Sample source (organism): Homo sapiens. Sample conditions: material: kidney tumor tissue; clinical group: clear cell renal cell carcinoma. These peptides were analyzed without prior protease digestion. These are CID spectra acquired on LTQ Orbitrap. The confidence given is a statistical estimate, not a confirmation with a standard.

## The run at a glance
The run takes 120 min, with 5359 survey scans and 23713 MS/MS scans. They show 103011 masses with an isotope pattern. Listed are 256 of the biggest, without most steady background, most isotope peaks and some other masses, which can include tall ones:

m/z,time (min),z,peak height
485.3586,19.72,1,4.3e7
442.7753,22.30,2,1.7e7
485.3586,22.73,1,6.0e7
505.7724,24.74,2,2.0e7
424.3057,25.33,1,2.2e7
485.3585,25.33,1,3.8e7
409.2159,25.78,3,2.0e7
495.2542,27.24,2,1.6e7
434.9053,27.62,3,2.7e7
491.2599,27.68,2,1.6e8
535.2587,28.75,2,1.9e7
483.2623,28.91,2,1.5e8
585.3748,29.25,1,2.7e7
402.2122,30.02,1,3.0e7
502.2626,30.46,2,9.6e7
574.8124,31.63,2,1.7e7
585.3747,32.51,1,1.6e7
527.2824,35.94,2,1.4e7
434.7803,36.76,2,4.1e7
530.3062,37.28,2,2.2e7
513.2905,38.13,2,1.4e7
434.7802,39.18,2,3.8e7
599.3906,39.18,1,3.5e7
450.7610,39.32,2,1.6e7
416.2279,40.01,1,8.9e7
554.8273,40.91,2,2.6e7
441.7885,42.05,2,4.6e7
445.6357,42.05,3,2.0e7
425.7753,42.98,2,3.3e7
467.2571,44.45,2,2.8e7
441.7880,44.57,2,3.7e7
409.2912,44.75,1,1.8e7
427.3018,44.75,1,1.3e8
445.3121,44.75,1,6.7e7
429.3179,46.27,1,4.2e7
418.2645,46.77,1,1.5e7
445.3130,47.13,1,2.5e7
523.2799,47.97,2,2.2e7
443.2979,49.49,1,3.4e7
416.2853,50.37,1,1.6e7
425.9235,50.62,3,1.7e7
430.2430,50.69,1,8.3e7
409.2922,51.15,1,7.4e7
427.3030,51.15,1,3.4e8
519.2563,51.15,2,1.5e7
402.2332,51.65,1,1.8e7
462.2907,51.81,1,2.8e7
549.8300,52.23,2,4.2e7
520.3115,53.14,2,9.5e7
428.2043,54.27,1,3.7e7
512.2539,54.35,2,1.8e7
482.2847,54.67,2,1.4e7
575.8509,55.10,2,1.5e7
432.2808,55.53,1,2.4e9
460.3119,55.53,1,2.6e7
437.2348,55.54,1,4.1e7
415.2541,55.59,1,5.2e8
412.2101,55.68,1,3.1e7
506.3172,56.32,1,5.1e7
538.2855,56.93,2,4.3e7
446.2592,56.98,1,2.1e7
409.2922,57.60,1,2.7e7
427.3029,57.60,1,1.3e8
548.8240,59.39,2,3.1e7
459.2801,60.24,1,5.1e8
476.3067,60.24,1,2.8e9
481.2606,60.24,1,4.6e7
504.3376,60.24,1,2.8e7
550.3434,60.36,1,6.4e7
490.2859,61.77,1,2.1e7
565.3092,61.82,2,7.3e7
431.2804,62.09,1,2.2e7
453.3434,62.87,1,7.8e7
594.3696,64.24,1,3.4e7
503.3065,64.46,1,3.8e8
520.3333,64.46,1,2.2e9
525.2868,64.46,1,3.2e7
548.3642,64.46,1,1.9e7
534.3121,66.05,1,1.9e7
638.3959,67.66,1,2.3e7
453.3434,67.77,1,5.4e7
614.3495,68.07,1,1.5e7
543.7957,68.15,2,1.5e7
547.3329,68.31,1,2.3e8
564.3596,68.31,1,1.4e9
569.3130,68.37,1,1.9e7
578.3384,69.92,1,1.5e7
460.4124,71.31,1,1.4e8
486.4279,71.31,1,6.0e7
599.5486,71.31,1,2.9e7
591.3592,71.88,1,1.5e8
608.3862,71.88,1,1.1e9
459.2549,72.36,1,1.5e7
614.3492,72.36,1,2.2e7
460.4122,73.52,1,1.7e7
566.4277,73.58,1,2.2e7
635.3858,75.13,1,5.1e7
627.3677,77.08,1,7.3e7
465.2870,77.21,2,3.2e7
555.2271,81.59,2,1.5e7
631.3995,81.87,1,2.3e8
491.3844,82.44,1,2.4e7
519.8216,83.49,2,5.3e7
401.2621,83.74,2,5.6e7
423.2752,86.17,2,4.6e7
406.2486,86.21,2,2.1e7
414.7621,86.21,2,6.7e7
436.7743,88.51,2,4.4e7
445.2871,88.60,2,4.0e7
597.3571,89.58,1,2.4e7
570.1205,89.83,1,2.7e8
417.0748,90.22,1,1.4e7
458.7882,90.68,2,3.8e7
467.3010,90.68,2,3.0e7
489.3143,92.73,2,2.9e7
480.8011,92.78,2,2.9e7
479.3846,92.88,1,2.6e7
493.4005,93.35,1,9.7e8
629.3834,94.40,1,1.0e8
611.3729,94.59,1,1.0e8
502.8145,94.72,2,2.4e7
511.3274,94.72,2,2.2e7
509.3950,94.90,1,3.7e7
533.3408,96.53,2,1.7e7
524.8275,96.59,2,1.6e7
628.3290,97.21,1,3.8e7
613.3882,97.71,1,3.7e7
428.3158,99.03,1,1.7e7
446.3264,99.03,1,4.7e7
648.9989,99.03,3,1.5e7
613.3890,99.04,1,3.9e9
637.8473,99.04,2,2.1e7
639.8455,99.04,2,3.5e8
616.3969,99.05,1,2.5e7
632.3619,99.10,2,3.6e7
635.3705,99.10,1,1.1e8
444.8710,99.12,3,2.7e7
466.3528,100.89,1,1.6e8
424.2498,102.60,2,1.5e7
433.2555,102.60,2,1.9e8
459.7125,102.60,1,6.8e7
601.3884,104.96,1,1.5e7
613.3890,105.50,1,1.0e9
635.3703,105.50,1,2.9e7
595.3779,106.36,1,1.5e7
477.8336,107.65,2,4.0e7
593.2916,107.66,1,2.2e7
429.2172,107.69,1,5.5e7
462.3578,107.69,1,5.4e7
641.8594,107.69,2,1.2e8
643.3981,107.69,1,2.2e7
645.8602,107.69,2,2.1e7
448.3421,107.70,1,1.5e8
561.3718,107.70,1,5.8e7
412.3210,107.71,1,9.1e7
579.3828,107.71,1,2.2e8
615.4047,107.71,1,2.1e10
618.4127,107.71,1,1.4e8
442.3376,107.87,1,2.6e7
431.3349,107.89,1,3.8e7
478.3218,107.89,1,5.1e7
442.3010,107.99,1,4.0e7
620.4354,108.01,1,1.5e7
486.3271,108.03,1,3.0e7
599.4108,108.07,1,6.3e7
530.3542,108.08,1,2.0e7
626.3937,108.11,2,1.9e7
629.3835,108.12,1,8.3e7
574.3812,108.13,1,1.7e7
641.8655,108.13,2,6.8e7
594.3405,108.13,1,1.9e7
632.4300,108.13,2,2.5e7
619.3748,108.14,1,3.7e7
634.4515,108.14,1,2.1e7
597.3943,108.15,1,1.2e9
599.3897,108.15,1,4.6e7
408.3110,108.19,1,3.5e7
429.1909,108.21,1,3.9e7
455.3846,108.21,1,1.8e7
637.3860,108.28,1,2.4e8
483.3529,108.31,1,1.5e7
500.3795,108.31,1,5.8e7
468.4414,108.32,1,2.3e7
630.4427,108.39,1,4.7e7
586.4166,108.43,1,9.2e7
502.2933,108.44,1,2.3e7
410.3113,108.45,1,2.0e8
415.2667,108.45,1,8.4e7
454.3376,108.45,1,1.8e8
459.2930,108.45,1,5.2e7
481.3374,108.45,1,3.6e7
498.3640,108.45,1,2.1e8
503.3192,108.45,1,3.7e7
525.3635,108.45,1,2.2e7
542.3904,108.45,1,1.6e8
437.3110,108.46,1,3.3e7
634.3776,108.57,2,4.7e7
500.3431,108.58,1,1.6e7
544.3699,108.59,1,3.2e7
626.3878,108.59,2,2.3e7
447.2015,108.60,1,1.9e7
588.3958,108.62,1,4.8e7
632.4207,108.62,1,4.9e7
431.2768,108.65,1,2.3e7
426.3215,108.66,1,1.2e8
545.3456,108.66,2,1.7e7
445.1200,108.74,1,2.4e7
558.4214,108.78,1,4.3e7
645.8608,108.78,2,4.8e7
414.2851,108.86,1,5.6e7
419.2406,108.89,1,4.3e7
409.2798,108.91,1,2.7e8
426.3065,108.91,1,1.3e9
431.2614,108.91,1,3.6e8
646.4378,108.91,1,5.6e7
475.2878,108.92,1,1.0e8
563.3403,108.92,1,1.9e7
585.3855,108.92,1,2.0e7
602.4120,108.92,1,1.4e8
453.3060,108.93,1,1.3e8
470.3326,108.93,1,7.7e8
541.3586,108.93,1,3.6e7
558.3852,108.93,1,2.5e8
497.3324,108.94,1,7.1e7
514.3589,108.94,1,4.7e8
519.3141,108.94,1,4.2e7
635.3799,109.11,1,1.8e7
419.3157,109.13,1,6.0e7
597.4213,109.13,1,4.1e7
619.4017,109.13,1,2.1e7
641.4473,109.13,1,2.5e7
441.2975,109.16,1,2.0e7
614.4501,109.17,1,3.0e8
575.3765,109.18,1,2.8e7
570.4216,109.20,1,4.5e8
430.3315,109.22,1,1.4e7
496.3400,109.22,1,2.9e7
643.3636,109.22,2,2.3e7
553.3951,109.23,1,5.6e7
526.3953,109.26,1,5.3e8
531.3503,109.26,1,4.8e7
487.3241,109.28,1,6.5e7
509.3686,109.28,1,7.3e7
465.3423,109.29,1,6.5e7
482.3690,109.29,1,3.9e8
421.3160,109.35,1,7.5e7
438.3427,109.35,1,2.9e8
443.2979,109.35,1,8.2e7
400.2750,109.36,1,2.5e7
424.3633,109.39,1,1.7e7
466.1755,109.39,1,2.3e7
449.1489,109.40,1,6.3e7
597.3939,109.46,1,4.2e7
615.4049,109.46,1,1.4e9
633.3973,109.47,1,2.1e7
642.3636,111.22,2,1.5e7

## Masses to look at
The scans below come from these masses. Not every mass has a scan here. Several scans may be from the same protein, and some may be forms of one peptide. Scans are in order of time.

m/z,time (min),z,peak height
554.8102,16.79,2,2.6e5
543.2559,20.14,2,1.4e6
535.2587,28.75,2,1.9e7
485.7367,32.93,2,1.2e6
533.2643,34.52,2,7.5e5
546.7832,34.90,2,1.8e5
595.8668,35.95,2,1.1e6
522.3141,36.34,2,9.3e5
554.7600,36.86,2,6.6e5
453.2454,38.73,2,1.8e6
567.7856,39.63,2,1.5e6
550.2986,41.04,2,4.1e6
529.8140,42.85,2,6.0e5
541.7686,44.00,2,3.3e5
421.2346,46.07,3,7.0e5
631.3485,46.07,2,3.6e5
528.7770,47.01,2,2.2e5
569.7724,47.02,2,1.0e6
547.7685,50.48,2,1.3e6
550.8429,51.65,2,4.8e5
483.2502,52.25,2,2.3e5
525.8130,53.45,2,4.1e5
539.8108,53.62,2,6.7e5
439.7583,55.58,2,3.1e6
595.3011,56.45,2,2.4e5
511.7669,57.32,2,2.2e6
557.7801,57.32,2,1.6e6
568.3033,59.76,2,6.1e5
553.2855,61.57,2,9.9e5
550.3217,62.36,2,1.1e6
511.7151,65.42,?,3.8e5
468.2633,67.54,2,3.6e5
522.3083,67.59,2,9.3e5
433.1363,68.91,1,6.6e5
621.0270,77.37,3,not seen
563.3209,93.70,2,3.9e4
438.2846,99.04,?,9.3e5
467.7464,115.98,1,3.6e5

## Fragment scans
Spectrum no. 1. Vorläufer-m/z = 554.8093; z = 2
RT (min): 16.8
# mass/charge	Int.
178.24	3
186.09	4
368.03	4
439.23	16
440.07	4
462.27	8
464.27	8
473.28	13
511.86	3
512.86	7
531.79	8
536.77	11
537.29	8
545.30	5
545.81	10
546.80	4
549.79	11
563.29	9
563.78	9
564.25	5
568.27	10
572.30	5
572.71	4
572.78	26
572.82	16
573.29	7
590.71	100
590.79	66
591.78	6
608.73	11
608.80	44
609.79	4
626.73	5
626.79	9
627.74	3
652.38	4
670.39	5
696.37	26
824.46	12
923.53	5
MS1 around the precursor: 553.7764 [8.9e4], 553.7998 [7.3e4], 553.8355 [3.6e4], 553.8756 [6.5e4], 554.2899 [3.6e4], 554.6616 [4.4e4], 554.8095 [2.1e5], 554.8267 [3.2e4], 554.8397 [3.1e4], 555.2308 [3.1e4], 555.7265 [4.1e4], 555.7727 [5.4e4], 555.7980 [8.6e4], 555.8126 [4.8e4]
Peptide call: GQVKKETRY
Confidence: high, 99%
From: Transmembrane protein 43 (TMEM43, Q9BTV4)
Assigned peaks: 186.09: b2, 439.23: y3, 462.27: y7++, 464.27: b8++, 545.81: prec-H2O++, 568.27: y4, 652.38: b6-H2O, 670.39: b6, 696.37: y5, 824.46: y6, 923.53: y7

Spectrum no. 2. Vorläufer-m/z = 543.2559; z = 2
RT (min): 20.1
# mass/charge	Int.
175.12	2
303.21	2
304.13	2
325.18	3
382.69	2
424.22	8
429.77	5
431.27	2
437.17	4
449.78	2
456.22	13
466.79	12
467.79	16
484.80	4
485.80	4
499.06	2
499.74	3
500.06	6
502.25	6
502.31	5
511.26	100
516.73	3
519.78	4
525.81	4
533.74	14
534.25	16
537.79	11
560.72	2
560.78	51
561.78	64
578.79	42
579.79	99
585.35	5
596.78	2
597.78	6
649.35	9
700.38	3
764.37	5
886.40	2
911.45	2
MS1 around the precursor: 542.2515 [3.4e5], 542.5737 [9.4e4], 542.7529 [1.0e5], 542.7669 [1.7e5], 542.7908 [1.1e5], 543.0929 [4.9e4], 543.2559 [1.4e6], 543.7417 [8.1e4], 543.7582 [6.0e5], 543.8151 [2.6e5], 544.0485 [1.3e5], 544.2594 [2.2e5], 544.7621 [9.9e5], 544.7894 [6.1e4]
Peptide call: SSFDM[+15.9949]AQKR
Confidence: fairly high, 90%
From: Regulator of G-protein signaling 5 (RGS5, O15539)
Assigned peaks: 175.12: y1, 303.21: y2, 304.13: b3-H2O, 325.18: y5++, 382.69: y6++, 424.22: y7-CH4SO++, 431.27: y3, 437.17: b4, 456.22: y7++, 499.74: y8++, 502.31: y4, 511.26: prec-CH4SO++, 534.25: prec-H2O++, 585.35: y5-CH4SO, 649.35: y5, 700.38: y6-CH4SO, 764.37: y6, 911.45: y7

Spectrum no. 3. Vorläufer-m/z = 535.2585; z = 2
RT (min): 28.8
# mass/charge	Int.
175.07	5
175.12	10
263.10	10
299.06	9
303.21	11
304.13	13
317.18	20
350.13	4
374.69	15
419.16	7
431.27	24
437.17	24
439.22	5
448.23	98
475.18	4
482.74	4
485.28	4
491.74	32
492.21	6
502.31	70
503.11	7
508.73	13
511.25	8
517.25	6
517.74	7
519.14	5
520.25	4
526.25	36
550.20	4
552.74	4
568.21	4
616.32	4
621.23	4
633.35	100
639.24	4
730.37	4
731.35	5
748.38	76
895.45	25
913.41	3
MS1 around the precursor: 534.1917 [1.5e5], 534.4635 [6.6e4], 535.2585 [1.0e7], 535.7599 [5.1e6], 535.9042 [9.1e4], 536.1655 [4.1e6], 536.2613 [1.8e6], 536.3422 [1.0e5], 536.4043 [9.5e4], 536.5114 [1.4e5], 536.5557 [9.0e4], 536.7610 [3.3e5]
Against scan 2, the neutral mass is about 15.99 Da lighter. The peaks in common include scan 2's b4, y1, y2, y3 and y4. Shifted by that mass, divided by the ion's charge: that scan's y5 to 633.35, y5++ to 317.18, y6 to 748.38, y6++ to 374.69, y7 to 895.45.
Peptide call: SSFDMAQKR
Confidence: high, 99%
From: Regulator of G-protein signaling 5 (RGS5, O15539)
Assigned peaks: 175.07: b2, 175.12: y1, 263.10: int. FD, 303.21: y2, 304.13: b3-H2O, 317.18: y5++, 350.13: int. SFD, 374.69: y6++, 419.16: b4-H2O, 431.27: y3, 437.17: b4, 439.22: y7-H2O++, 448.23: y7++, 482.74: y8-H2O++, 485.28: y4-NH3, 491.74: y8++, 502.31: y4, 526.25: prec-H2O++, 550.20: b5-H2O, 568.21: b5, 616.32: y5-NH3, 621.23: b6-H2O, 633.35: y5, 639.24: b6, 730.37: y6-H2O, 731.35: y6-NH3, 748.38: y6, 895.45: y7

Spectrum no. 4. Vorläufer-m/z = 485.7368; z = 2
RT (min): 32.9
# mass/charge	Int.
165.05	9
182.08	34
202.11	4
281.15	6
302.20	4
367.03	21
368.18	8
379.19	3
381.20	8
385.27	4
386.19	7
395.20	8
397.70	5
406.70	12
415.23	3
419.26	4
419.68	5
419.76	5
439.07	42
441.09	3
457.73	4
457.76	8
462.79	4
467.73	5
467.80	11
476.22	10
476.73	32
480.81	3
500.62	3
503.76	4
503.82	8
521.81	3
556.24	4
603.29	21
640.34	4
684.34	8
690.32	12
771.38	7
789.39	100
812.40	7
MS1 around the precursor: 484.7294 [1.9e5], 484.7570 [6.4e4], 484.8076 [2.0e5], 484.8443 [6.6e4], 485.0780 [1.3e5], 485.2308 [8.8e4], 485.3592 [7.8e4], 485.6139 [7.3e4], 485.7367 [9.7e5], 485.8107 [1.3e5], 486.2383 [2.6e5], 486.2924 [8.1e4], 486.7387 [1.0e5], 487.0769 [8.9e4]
Peptide call: ASQKGMSVY
Confidence: high, 99%
From: Calponin-3 (CNN3, Q15417)
Assigned peaks: 182.08: y1, 281.15: y2, 368.18: y3, 386.19: b8-H2O++, 395.20: b8++, 397.70: y7-H2O++, 406.70: y7++, 415.23: b4, 476.73: prec-H2O++, 556.24: y5, 603.29: b6, 684.34: y6, 690.32: b7, 771.38: b8-H2O, 789.39: b8, 812.40: y7

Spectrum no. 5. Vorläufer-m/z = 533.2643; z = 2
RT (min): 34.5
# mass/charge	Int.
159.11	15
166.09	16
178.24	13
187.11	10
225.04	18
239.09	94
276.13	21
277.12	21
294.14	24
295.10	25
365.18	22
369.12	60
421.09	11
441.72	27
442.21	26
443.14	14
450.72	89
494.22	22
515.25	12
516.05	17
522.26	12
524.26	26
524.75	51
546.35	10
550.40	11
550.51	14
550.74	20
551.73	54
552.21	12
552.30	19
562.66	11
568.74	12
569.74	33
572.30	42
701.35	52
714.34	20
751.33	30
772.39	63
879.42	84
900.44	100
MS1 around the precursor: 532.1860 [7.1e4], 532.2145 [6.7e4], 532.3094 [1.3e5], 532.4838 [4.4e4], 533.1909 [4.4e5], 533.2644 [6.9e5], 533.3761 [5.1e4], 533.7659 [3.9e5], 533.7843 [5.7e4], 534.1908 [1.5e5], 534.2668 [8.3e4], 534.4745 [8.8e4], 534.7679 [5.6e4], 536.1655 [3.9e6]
Peptide call: SVKEQEAQF
Confidence: high, 99%
From: Catenin delta-1 (CTNND1, O60716)
Assigned peaks: 159.11: a2, 166.09: y1, 187.11: b2, 276.13: y2-H2O, 277.12: y2-NH3, 294.14: y2, 365.18: y3, 441.72: b8-H2O++, 442.21: b8-NH3++, 450.72: b8++, 494.22: y4, 515.25: int. KEQE, 524.26: prec-H2O++, 524.75: prec-NH3++, 572.30: b5, 701.35: b6, 751.33: y6, 772.39: b7, 879.42: y7, 900.44: b8

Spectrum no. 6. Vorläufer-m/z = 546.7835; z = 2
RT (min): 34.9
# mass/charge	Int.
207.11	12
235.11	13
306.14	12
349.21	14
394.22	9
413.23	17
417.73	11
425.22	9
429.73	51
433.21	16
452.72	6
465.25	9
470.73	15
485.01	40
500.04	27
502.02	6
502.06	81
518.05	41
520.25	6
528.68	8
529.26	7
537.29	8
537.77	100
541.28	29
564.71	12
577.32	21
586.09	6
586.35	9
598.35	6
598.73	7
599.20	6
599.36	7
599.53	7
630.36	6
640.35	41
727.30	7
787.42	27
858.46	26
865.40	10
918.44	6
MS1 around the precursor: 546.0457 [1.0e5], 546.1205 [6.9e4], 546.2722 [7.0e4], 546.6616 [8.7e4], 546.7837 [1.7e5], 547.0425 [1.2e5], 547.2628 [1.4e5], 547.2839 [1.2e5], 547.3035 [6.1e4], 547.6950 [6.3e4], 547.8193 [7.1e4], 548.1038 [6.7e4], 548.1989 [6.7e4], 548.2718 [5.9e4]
Peptide call: YAAFVQTHR
Confidence: high, 99%
From: HLA class II histocompatibility antigen, DP alpha 1 chain (HLA-DPA1, P20036)
Assigned peaks: 207.11: a2, 235.11: b2, 306.14: b3, 394.22: y6++, 413.23: y3, 429.73: y7++, 465.25: y8++, 541.28: y4, 640.35: y5, 787.42: y6, 858.46: y7, 918.44: b8

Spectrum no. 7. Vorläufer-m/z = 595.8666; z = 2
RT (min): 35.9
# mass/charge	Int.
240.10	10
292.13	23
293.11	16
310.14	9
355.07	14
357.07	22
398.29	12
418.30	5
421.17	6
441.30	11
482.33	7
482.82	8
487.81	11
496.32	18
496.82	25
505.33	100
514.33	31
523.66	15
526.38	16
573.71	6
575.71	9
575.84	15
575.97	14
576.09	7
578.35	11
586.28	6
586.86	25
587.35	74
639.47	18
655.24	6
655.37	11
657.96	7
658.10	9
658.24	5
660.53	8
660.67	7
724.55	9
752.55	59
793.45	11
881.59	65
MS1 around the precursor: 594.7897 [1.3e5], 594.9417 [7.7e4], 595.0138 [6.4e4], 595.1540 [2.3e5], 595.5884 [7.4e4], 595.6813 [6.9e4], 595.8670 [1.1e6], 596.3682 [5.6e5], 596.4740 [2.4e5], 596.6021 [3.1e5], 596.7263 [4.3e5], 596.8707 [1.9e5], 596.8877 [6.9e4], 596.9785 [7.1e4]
Peptide call: RLKKLIEQY
Confidence: high, 99%
From: Alpha-taxilin (TXLNA, P40222)
Assigned peaks: 292.13: y2-H2O, 293.11: y2-NH3, 310.14: y2, 398.29: b3, 421.17: y3-H2O, 441.30: b7++, 496.32: b8-H2O++, 496.82: b8-NH3++, 505.33: b8++, 526.38: b4, 586.86: prec-H2O++, 587.35: prec-NH3++, 639.47: b5, 724.55: a6, 752.55: b6, 793.45: y6, 881.59: b7

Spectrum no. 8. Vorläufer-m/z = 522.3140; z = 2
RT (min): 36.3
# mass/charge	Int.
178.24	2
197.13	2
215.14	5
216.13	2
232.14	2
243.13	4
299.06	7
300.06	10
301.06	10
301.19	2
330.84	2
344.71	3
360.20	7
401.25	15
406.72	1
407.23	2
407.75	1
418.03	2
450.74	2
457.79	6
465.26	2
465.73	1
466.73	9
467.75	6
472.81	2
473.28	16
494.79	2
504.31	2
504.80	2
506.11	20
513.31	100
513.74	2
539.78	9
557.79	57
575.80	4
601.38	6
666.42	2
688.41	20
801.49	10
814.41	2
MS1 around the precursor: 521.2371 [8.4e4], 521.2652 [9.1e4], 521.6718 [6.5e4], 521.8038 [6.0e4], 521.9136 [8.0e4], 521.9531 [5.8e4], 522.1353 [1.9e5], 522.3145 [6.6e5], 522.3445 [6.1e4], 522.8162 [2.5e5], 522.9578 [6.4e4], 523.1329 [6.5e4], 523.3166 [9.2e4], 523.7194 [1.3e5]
Peptide call: EIISKLQGR
Confidence: high, 99%
From: Phosphorylase b kinase regulatory subunit alpha, liver isoform (PHKA2, P46019)
Assigned peaks: 215.14: a2, 216.13: int. SK, 232.14: y2, 243.13: b2, 301.19: y5++, 344.71: y6++, 360.20: y3, 401.25: y7++, 457.79: y8++, 473.28: y4, 513.31: prec-H2O++, 601.38: y5, 666.42: b6-H2O, 688.41: y6, 801.49: y7

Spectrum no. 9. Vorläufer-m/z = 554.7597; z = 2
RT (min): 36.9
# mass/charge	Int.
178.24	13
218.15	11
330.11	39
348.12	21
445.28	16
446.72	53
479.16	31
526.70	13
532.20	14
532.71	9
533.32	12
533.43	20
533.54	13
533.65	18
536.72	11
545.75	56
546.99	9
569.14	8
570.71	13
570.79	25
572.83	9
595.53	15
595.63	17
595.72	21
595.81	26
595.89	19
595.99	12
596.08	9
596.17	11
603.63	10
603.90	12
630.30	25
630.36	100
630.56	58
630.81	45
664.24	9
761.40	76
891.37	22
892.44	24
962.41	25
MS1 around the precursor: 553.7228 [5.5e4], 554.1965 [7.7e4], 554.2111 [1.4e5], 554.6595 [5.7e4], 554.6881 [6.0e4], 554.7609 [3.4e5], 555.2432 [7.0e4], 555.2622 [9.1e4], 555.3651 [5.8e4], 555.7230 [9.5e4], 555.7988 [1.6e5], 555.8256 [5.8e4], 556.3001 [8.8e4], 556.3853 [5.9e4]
Peptide call: DTMMGQQVAK
Confidence: high, 99%
From: Prostaglandin reductase 1 (PTGR1, Q14914)
Assigned peaks: 218.15: y2, 330.11: b3-H2O, 348.12: b3, 445.28: y4, 446.72: y8++, 479.16: b4, 545.75: prec-H2O++, 630.36: y6, 664.24: b6, 761.40: y7, 891.37: b8, 892.44: y8, 962.41: b9

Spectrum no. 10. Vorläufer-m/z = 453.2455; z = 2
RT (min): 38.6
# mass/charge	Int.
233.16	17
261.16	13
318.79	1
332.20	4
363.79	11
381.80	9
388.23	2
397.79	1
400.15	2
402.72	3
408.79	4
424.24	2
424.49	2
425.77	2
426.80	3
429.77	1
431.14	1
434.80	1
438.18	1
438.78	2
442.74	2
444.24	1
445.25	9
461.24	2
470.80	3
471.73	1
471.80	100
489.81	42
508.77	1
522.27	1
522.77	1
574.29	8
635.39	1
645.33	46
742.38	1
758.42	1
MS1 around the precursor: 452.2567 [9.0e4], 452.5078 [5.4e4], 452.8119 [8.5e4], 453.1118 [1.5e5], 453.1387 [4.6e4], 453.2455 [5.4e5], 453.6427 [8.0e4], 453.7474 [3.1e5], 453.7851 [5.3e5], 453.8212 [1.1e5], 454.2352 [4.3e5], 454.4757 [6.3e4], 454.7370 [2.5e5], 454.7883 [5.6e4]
Peptide call: FLAEGGGVR
Confidence: high, 99%
From: Fibrinogen alpha chain (FGA, P02671)
Assigned peaks: 233.16: a2, 261.16: b2, 332.20: b3, 388.23: y4, 444.24: prec-H2O++, 445.25: y5, 461.24: b4, 574.29: y6, 645.33: y7, 758.42: y8

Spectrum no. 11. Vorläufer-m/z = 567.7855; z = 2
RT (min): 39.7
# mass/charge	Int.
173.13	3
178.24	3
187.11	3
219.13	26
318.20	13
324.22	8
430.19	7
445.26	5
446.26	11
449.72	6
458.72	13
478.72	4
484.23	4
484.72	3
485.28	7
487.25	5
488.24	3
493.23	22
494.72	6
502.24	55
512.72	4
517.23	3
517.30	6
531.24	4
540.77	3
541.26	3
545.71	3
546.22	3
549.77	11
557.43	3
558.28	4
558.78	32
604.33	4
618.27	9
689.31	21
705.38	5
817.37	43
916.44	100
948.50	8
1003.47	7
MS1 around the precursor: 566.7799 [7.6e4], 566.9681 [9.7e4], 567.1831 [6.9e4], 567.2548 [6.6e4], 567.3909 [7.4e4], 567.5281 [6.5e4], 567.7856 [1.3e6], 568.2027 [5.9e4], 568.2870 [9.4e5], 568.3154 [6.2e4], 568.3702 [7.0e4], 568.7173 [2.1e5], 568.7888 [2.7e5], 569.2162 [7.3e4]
Peptide call: GEDKTSAQVSL
Confidence: high, 99%
From: von Willebrand factor A domain-containing protein 5A (VWA5A, O00534)
Assigned peaks: 187.11: int. VS, 219.13: y2, 318.20: y3, 430.19: b4, 446.26: y4, 449.72: b9-H2O++, 458.72: b9++, 493.23: b10-H2O++, 502.24: b10++, 517.30: y5, 531.24: b5, 558.78: prec-H2O++, 604.33: y6, 618.27: b6, 689.31: b7, 705.38: y7, 817.37: b8, 916.44: b9, 948.50: y9, 1003.47: b10

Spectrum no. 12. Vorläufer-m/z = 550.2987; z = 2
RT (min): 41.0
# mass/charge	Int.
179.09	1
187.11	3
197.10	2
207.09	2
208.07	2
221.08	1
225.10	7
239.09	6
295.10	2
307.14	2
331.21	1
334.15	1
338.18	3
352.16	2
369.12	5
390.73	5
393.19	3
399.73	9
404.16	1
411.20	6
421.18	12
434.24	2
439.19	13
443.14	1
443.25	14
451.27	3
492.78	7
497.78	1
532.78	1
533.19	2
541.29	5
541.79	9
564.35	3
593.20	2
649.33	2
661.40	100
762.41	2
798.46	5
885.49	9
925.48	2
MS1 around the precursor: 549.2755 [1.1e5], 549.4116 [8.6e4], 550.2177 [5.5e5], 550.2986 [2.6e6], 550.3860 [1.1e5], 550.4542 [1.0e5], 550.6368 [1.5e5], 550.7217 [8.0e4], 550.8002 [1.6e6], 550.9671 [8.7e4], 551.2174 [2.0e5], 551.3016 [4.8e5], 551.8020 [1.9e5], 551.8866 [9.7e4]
Peptide call: DVSHPIIYR
Confidence: high, 99%
From: Protein fem-1 homolog B (FEM1B, Q9UK73)
Assigned peaks: 187.11: a2, 197.10: int. SH-CO, 207.09: int. SH-H2O, 225.10: int. SH, 331.21: y5++, 338.18: y2, 399.73: y6++, 411.20: a4, 421.18: b4-H2O, 439.19: b4, 443.25: y7++, 451.27: y3, 492.78: y8++, 541.29: prec-H2O++, 541.79: prec-NH3++, 564.35: y4, 649.33: b6, 661.40: y5, 762.41: b7, 798.46: y6, 885.49: y7, 925.48: b8

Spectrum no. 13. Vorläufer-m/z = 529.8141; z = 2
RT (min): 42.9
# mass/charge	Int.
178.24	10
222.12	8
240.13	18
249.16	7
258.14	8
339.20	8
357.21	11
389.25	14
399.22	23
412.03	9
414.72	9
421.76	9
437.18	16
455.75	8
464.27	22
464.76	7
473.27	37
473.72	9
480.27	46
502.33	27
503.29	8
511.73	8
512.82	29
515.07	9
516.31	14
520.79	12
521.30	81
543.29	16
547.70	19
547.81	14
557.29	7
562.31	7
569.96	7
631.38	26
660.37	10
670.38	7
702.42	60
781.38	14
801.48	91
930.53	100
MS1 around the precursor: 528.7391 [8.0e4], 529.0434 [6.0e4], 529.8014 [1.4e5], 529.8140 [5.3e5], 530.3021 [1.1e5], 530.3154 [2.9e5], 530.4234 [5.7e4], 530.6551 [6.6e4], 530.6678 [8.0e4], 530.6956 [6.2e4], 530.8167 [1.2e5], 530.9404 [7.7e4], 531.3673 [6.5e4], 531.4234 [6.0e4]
Peptide call: KEVAELTRL
Confidence: high, 99%
From: Spectrin beta chain, non-erythrocytic 1 (SPTBN1, Q01082)
Assigned peaks: 240.13: b2-H2O, 258.14: b2, 339.20: b3-H2O, 357.21: b3, 389.25: y3, 455.75: b8-NH3++, 464.27: b8++, 502.33: y4, 521.30: prec-NH3++, 557.29: b5, 631.38: y5, 670.38: b6, 702.42: y6, 801.48: y7, 930.53: y8

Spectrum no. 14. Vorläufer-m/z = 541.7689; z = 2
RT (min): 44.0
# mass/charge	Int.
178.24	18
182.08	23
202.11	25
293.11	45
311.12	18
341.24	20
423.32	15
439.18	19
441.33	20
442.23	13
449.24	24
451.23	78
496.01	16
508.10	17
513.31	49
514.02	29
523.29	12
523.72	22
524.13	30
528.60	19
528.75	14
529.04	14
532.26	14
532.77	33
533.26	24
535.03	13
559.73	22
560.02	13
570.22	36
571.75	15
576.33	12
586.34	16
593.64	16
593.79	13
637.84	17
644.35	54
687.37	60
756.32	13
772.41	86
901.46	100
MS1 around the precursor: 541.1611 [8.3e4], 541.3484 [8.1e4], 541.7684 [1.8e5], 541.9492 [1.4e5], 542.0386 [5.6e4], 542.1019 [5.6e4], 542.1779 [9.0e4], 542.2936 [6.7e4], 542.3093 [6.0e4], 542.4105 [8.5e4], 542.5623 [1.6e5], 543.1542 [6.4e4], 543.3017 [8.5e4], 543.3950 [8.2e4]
Peptide call: RVASVMQEY
Confidence: high, 99%
From: Proteasome subunit alpha type-2 (PSMA2, P25787)
Assigned peaks: 182.08: y1, 293.11: y2-H2O, 311.12: y2, 439.18: y3, 442.23: b8-H2O++, 451.23: b8++, 513.31: b5, 532.77: prec-H2O++, 533.26: prec-NH3++, 570.22: y4, 644.35: b6, 756.32: y6, 772.41: b7, 901.46: b8

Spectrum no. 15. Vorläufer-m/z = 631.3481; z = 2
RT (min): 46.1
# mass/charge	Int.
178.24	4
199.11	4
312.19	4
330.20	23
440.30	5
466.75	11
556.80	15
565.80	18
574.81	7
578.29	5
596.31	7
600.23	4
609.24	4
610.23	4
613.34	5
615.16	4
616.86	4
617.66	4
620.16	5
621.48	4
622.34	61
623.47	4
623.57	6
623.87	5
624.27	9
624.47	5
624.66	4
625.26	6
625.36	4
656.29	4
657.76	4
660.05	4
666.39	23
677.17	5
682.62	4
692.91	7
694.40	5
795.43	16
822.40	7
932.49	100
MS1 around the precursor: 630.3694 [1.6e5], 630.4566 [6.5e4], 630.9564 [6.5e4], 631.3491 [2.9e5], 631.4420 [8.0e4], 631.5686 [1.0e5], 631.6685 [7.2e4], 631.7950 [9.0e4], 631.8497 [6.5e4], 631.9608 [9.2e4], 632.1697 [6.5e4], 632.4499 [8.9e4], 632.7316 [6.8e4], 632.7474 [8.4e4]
Peptide call: LRVAPEEHPTL
Confidence: high, 99%
From: Actin, aortic smooth muscle (ACTA2, P62736) (or a close relative)
Assigned peaks: 199.11: int. PT, 312.19: y3-H2O, 330.20: y3, 440.30: b4, 466.75: b8++, 556.80: b10-H2O++, 565.80: b10++, 574.81: y10++, 578.29: y5-H2O, 596.31: y5, 622.34: prec-H2O++, 666.39: b6, 795.43: b7, 822.40: y7, 932.49: b8

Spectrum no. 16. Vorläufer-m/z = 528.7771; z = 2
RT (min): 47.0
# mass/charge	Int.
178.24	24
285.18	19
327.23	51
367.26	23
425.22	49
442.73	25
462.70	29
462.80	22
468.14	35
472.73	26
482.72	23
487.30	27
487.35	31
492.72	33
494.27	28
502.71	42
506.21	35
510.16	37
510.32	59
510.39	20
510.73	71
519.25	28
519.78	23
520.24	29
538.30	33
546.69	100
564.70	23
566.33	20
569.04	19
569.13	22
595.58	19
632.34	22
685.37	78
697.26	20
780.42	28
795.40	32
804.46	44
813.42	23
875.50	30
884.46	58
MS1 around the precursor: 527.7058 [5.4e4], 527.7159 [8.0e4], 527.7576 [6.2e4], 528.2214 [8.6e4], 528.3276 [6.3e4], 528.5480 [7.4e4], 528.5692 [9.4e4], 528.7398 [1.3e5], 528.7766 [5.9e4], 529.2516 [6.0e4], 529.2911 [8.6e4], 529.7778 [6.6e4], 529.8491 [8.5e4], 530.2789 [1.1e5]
Peptide call: TAAQFIYSR
Confidence: high, 99%
From: HBS1-like protein (HBS1L, Q9Y450)
Assigned peaks: 425.22: y3, 442.73: y7++, 519.25: b5, 538.30: y4, 632.34: b6, 685.37: y5, 795.40: b7, 813.42: y6, 884.46: y7

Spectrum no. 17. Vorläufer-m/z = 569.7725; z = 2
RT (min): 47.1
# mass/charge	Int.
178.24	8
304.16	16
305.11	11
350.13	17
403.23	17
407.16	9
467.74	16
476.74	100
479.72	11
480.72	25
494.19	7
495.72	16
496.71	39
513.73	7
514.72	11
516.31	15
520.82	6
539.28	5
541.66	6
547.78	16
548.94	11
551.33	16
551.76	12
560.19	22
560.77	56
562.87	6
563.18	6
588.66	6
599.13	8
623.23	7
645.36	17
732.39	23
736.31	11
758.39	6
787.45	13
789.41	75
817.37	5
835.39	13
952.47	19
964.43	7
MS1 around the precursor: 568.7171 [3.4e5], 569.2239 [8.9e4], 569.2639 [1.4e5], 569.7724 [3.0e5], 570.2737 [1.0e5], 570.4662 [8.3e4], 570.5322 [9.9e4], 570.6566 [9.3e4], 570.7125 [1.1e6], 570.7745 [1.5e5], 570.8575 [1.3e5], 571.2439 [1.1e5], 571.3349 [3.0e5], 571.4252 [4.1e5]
Peptide call: DAYGSELVER
Confidence: high, 99%
From: Long-chain-fatty-acid--CoA ligase 1 (ACSL1, P33121)
Assigned peaks: 304.16: y2, 350.13: b3, 403.23: y3, 407.16: b4, 467.74: y8-H2O++, 476.74: y8++, 494.19: b5, 516.31: y4, 560.77: prec-H2O++, 623.23: b6, 645.36: y5, 732.39: y6, 736.31: b7, 789.41: y7, 817.37: b8-H2O, 835.39: b8, 952.47: y8, 964.43: b9

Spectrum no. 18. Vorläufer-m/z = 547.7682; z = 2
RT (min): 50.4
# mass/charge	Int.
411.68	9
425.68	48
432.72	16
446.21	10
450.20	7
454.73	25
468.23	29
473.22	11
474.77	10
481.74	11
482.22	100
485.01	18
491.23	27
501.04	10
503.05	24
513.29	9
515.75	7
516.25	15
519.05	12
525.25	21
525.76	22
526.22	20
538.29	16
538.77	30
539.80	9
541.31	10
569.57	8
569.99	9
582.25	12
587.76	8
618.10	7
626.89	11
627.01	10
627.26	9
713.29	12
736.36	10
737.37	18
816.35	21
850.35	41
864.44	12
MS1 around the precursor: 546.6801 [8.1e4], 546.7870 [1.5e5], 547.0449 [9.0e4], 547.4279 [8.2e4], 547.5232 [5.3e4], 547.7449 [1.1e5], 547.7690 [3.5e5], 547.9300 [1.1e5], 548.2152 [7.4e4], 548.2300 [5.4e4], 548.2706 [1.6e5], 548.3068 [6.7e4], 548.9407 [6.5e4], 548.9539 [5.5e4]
Peptide call: TEDHVMHLL
Confidence: high, 99%
From: HLA class II histocompatibility antigen gamma chain (CD74, P04233)
Assigned peaks: 425.68: b7++, 432.72: y7++, 473.22: b8-H2O++, 482.22: b8++, 513.29: y4, 538.77: prec-H2O++, 582.25: b5, 713.29: b6, 850.35: b7, 864.44: y7

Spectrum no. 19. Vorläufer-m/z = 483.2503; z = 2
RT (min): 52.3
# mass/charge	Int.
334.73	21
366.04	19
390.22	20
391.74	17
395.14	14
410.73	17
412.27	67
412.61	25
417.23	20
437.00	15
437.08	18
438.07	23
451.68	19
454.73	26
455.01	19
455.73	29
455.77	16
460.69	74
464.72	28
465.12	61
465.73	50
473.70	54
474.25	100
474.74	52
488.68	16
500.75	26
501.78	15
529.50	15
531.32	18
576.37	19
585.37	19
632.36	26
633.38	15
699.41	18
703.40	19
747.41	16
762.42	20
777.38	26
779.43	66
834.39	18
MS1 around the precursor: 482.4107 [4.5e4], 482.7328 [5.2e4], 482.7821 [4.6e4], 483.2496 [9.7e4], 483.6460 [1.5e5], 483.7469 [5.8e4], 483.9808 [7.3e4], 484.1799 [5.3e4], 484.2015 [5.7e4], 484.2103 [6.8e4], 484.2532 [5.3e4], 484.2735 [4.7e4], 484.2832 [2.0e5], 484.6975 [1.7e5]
Peptide call: GEFTKDVGL
Confidence: high, 99%
From: Coagulation factor VIII (F8, P00451)
Assigned peaks: 390.22: y7++, 454.73: y8++, 474.25: prec-H2O++, 474.74: prec-NH3++, 531.32: y5, 632.36: y6, 777.38: b7, 779.43: y7, 834.39: b8

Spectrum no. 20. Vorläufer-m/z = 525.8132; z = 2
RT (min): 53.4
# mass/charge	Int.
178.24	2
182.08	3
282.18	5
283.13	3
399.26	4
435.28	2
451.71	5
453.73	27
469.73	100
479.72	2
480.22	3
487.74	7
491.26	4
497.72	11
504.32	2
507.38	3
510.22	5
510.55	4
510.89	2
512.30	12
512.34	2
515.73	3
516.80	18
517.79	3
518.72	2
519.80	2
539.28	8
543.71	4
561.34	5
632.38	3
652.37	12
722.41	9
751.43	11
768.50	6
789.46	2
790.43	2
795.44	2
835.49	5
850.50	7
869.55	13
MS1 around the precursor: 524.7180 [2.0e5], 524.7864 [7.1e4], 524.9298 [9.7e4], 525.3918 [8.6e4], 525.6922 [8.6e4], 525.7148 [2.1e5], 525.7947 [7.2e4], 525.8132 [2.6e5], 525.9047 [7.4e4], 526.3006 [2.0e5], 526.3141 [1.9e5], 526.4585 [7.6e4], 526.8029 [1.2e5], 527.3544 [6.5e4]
Peptide call: ISVVLKQTY
Confidence: high, 99%
From: von Willebrand factor (VWF, P04275)
Assigned peaks: 182.08: y1, 282.18: b3-H2O, 283.13: y2, 399.26: b4, 435.28: b8++, 512.34: b5, 516.80: prec-H2O++, 539.28: y4, 652.37: y5, 751.43: y6, 768.50: b7, 850.50: y7, 869.55: b8

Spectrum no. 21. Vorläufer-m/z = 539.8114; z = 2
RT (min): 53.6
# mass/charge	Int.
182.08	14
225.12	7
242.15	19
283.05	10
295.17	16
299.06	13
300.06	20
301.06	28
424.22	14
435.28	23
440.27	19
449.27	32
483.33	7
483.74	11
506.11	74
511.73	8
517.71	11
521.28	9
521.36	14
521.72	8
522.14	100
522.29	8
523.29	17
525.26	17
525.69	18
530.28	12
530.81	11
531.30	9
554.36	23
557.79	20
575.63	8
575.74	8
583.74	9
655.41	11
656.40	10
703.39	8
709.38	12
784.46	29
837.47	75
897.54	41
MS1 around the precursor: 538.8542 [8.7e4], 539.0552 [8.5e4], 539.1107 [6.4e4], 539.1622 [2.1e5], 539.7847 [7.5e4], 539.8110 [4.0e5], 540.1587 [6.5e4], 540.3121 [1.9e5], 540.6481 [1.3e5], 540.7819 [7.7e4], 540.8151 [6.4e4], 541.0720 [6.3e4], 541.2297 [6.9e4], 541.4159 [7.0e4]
Peptide call: IQKLATELY
Confidence: high, 99%
From: Glutamine--fructose-6-phosphate aminotransferase [isomerizing] 1 (GFPT1, Q06210)
Assigned peaks: 182.08: y1, 225.12: b2-NH3, 242.15: b2, 295.17: y2, 440.27: b8-H2O++, 449.27: b8++, 483.33: b4, 525.26: y4, 530.81: prec-H2O++, 531.30: prec-NH3++, 554.36: b5, 655.41: b6, 709.38: y6, 784.46: b7, 837.47: y7, 897.54: b8

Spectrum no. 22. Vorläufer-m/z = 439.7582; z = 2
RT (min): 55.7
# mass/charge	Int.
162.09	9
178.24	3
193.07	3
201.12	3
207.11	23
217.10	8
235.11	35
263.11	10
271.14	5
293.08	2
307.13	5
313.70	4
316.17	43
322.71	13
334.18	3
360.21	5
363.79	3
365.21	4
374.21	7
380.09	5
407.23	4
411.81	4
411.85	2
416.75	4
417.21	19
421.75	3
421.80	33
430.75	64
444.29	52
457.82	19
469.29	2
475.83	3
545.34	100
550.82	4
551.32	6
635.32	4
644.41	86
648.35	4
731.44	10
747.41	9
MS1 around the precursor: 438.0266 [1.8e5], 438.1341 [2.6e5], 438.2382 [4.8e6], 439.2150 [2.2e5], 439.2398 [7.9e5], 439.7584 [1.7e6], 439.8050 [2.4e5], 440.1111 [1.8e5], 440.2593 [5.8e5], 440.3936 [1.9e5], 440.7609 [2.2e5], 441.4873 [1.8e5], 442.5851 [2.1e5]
Peptide call: FSVTGRVL
Confidence: high, 99%
From: BOS complex subunit NOMO1 (NOMO1, Q15155) (or a close relative)
Assigned peaks: 201.12: int. VT, 207.11: a2, 217.10: b2-H2O, 235.11: b2, 313.70: y6-H2O++, 316.17: b3-H2O, 322.71: y6++, 334.18: b3, 365.21: b7-H2O++, 374.21: b7++, 417.21: b4-H2O, 430.75: prec-H2O++, 444.29: y4, 545.34: y5, 644.41: y6, 648.35: b6, 731.44: y7, 747.41: b7

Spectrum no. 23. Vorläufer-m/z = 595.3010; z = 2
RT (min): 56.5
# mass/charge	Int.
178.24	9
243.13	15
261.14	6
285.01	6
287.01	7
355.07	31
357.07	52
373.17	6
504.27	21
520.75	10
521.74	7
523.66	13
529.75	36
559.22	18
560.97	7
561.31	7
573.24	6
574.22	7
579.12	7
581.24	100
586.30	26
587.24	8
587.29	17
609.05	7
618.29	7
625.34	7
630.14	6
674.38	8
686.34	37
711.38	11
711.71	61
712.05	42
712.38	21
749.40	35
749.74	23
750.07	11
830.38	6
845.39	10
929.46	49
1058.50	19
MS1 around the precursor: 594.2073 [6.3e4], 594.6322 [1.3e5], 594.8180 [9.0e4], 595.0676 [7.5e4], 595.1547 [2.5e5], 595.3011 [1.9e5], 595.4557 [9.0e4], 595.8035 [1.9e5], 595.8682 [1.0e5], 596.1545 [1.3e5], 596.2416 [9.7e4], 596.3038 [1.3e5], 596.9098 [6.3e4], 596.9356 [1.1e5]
Peptide call: KEEEGLGSVEL
Confidence: high, 99%
From: Aggrecan core protein (ACAN, P16112)
Assigned peaks: 243.13: y2-H2O, 261.14: y2, 373.17: int. GSVE, 504.27: y5, 520.75: b10-H2O++, 529.75: b10++, 586.30: prec-H2O++, 674.38: y7, 686.34: b6, 929.46: b9, 1058.50: b10

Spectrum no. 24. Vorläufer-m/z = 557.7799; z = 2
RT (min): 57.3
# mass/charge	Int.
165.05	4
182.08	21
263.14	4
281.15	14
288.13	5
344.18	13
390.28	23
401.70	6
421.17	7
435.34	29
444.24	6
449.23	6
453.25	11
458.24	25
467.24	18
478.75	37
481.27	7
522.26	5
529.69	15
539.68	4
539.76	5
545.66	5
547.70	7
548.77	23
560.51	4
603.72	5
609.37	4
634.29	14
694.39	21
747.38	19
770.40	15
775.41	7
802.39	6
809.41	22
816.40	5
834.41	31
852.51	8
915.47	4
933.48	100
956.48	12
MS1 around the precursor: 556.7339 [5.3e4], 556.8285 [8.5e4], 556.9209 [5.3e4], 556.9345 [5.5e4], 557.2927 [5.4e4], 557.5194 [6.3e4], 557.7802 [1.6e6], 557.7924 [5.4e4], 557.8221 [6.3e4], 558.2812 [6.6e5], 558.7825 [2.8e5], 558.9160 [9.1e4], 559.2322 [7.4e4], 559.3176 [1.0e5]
Peptide call: ASFDGRISVY
Confidence: high, 99%
From: Protein transport protein Sec31A (SEC31A, O94979)
Assigned peaks: 182.08: y1, 263.14: y2-H2O, 281.15: y2, 288.13: b3-H2O, 421.17: b4, 458.24: b9-H2O++, 467.24: b9++, 478.75: y8++, 481.27: y4, 522.26: y9++, 548.77: prec-H2O++, 634.29: b6, 694.39: y6, 747.38: b7, 809.41: y7, 816.40: b8-H2O, 834.41: b8, 915.47: b9-H2O, 933.48: b9, 956.48: y8

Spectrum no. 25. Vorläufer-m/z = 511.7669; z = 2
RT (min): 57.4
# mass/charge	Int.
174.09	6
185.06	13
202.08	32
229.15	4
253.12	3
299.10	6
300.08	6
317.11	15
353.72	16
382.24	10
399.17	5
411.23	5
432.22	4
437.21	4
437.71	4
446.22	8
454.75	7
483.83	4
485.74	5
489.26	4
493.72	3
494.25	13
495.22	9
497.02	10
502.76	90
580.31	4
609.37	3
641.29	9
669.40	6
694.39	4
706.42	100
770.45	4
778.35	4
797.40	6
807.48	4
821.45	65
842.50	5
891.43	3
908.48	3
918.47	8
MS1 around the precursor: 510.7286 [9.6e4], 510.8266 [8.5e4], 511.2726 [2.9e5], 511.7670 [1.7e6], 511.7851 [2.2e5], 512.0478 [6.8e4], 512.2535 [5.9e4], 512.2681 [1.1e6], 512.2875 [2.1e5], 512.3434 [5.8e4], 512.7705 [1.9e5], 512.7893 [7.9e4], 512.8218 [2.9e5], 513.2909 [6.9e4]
Peptide call: NSDPNLHLL
Confidence: high, 99%
From: Protein Niban 2 (NIBAN2, Q96TA1)
Assigned peaks: 174.09: a2, 185.06: b2-NH3, 202.08: b2, 299.10: b3-H2O, 300.08: b3-NH3, 317.11: b3, 353.72: y6++, 382.24: y3, 411.23: y7++, 437.21: b8-H2O++, 437.71: b8-NH3++, 446.22: b8++, 454.75: y8++, 502.76: prec-H2O++, 609.37: y5, 641.29: b6, 706.42: y6, 778.35: b7, 821.45: y7, 891.43: b8, 908.48: y8

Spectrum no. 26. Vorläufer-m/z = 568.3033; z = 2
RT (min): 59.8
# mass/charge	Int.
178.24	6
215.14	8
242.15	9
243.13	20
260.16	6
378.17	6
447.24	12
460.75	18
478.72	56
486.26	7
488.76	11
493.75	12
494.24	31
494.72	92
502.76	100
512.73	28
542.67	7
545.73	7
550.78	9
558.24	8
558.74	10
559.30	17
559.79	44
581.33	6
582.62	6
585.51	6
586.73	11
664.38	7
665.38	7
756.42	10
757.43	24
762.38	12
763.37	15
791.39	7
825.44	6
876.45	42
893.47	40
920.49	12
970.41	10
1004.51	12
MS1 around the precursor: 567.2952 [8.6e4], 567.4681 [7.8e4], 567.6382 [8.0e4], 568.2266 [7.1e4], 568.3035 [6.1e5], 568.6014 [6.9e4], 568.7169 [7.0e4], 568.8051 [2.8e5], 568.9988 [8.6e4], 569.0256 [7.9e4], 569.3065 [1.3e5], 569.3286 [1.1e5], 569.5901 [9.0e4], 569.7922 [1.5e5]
Peptide call: LEDKYNLQL
Confidence: high, 99%
From: PIH1 domain-containing protein 1 (PIH1D1, Q9NWS0)
Assigned peaks: 215.14: a2, 242.15: y2-H2O, 243.13: b2, 260.16: y2, 447.24: y7++, 486.26: b4, 493.75: b8-H2O++, 494.24: b8-NH3++, 502.76: b8++, 559.30: prec-H2O++, 559.79: prec-NH3++, 763.37: b6, 876.45: b7, 893.47: y7, 1004.51: b8

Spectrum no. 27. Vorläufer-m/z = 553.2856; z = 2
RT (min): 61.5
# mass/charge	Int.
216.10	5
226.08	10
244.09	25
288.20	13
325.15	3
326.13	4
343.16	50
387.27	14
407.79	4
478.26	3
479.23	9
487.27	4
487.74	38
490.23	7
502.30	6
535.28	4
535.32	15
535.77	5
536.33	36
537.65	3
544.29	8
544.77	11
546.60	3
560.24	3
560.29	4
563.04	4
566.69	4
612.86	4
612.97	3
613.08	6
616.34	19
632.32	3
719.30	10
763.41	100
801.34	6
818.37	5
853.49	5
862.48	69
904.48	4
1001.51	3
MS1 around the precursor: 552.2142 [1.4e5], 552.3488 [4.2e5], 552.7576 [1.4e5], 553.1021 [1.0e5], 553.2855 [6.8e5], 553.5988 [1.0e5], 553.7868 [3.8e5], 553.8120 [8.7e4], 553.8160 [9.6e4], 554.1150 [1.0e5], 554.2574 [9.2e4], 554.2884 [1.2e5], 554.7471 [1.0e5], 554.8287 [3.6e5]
Peptide call: NEVFNDVRL
Confidence: high, 99%
From: F-actin-capping protein subunit alpha-1 (CAPZA1, P52907) (or a close relative)
Assigned peaks: 216.10: a2, 226.08: b2-H2O, 244.09: b2, 288.20: y2, 325.15: b3-H2O, 326.13: b3-NH3, 343.16: b3, 387.27: y3, 479.23: b8-NH3++, 487.74: b8++, 490.23: b4, 502.30: y4, 544.29: prec-H2O++, 544.77: prec-NH3++, 616.34: y5, 719.30: b6, 763.41: y6, 801.34: b7-NH3, 818.37: b7, 862.48: y7

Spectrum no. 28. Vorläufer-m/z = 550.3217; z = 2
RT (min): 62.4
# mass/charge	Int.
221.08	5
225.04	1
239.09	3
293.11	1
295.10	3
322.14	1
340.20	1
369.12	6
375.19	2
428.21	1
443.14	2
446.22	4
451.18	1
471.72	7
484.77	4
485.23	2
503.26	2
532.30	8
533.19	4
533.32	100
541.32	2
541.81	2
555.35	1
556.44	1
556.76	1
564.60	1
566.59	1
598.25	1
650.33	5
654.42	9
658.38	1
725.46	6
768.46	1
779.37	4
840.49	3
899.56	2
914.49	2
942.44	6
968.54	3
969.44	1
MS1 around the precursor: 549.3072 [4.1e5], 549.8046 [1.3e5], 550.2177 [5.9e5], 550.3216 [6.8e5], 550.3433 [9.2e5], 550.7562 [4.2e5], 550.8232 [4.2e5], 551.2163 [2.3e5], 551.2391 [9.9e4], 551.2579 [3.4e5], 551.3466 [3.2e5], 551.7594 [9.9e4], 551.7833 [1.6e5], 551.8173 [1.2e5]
Peptide call: AELKIVADQL
Confidence: high, 99%
From: IST1 homolog (IST1, P53990)
Assigned peaks: 375.19: y3, 428.21: y4-H2O, 446.22: y4, 484.77: b9++, 541.32: prec-H2O++, 541.81: prec-NH3++, 555.35: b5, 654.42: b6, 658.38: y6, 725.46: b7, 768.46: y7-H2O, 840.49: b8, 899.56: y8, 968.54: b9
Probably mixed in: SAYEFYHAL (2+, m/z 550.76): 322.14: b3, 340.20: y3, 451.18: b4, 503.26: y4, 598.25: b5, 650.33: y5, 779.37: y6, 942.44: y7

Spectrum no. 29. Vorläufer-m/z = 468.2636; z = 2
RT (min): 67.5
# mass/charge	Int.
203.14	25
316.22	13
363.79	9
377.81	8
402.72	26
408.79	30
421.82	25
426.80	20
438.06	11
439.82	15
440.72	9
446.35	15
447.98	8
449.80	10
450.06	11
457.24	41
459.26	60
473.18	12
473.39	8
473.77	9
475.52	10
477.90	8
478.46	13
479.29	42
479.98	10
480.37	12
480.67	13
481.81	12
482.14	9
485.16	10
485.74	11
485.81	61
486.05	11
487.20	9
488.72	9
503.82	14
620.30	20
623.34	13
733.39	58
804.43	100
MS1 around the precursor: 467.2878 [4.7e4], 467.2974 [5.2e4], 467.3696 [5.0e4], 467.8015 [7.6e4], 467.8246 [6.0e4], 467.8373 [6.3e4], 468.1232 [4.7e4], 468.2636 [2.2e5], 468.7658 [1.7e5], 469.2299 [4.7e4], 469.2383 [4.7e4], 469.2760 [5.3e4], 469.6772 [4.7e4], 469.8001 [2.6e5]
Peptide call: IAQGSYIAL
Confidence: low, 60%
Next best: NTQLYLAL (very low, 30%); GAGTVAYLAL (very low, 10%)
Another sequence also explains some of the peaks.
From: BOS complex subunit NOMO1 (NOMO1, Q15155) (or a close relative), if the peptide is right
Assigned peaks, taking the likeliest candidate: 203.14: y2, 316.22: y3, 457.24: b5, 459.26: prec-H2O++, 479.29: y4, 620.30: b6, 623.34: y6, 733.39: b7, 804.43: b8

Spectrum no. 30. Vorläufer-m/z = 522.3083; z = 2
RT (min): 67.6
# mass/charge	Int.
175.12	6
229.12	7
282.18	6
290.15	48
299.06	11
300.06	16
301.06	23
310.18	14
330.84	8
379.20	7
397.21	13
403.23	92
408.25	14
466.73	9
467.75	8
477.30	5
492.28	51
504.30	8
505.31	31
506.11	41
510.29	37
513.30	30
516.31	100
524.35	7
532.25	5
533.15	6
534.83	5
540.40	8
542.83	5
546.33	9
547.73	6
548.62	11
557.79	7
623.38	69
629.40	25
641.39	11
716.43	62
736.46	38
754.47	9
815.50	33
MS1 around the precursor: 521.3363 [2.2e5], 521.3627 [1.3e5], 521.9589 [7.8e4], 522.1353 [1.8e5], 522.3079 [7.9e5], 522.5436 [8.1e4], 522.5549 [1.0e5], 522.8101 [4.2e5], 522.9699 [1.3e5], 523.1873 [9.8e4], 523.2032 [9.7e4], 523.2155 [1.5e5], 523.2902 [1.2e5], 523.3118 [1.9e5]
Peptide call: EVVSLLLDR
Confidence: high, 99%
From: Ankyrin repeat and KH domain-containing protein 1 (ANKHD1, Q8IWZ3) (or a close relative)
Assigned peaks: 175.12: y1, 229.12: b2, 290.15: y2, 310.18: b3-H2O, 397.21: b4-H2O, 403.23: y3, 408.25: y7++, 510.29: b5-H2O, 513.30: prec-H2O++, 516.31: y4, 623.38: b6-H2O, 629.40: y5, 641.39: b6, 716.43: y6, 736.46: b7-H2O, 754.47: b7, 815.50: y7

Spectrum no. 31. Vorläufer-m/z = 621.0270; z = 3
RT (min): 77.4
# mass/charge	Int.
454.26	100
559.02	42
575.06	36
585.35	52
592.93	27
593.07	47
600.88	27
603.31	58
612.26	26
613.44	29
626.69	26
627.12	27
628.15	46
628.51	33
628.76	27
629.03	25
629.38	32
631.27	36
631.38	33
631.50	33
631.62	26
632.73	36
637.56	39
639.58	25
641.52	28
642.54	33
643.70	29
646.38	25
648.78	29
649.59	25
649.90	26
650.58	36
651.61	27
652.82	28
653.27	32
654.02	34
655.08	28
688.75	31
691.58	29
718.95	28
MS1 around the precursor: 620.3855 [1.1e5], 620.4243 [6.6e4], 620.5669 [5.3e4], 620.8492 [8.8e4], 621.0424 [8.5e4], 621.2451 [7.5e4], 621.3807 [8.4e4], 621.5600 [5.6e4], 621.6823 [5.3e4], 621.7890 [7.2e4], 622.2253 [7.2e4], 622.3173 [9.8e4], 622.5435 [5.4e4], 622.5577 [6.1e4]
Peptide call: unassigned

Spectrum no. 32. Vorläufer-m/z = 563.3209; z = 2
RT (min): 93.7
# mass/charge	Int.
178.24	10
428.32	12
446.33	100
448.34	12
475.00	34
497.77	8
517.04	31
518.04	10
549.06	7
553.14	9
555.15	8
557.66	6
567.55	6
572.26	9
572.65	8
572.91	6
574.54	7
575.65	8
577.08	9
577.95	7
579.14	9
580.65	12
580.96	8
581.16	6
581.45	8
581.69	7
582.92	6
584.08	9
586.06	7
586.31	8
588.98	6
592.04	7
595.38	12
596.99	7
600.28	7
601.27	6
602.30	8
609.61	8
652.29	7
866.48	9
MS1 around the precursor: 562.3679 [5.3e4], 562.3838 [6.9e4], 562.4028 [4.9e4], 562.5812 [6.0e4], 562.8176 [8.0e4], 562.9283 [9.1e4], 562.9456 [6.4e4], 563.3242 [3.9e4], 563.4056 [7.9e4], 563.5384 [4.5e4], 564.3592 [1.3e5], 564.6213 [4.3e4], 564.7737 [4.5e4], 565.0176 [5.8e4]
Peptide call: unassigned

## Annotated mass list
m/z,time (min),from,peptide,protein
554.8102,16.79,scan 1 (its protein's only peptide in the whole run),GQVKKETRY,TMEM43 (rests on one peptide)
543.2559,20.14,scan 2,SSFDM[+15.9949]AQKR,RGS5
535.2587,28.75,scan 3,SSFDMAQKR,RGS5
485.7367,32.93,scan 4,ASQKGMSVY,CNN3
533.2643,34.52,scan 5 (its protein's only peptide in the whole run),SVKEQEAQF,CTNND1 (rests on one peptide)
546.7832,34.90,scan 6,YAAFVQTHR,HLA-DPA1
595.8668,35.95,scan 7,RLKKLIEQY,TXLNA
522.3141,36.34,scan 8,EIISKLQGR,PHKA2
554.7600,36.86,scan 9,DTMMGQQVAK,PTGR1
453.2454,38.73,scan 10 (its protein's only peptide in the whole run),FLAEGGGVR,FGA (rests on one peptide)
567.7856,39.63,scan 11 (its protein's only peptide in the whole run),GEDKTSAQVSL,VWA5A (rests on one peptide)
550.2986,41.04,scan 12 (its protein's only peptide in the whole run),DVSHPIIYR,FEM1B (rests on one peptide)
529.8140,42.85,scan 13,KEVAELTRL,SPTBN1
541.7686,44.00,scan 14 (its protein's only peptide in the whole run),RVASVMQEY,PSMA2 (rests on one peptide)
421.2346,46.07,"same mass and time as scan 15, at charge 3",LRVAPEEHPTL,ACTA2 (or a close relative)
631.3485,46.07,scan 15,LRVAPEEHPTL,ACTA2 (or a close relative)
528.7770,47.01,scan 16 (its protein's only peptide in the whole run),TAAQFIYSR,HBS1L (rests on one peptide)
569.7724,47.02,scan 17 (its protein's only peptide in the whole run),DAYGSELVER,ACSL1 (rests on one peptide)
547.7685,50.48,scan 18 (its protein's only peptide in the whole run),TEDHVMHLL,CD74 (rests on one peptide)
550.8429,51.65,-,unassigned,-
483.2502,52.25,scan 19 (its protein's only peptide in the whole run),GEFTKDVGL,F8 (rests on one peptide)
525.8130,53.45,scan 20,ISVVLKQTY,VWF
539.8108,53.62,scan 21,IQKLATELY,GFPT1
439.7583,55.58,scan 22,FSVTGRVL,NOMO1 (or a close relative)
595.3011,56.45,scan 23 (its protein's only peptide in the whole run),KEEEGLGSVEL,ACAN (rests on one peptide)
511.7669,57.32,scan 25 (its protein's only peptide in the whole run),NSDPNLHLL,NIBAN2 (rests on one peptide)
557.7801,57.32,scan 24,ASFDGRISVY,SEC31A
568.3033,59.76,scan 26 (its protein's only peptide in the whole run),LEDKYNLQL,PIH1D1 (rests on one peptide)
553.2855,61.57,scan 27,NEVFNDVRL,CAPZA1 (or a close relative)
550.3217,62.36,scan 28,AELKIVADQL,IST1
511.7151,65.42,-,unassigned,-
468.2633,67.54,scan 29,IAQGSYIAL (uncertain),"NOMO1 (or a close relative), if the peptide is right"
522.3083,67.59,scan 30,EVVSLLLDR,ANKHD1 (or a close relative)
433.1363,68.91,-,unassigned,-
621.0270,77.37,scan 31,unassigned,-
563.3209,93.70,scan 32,unassigned,-
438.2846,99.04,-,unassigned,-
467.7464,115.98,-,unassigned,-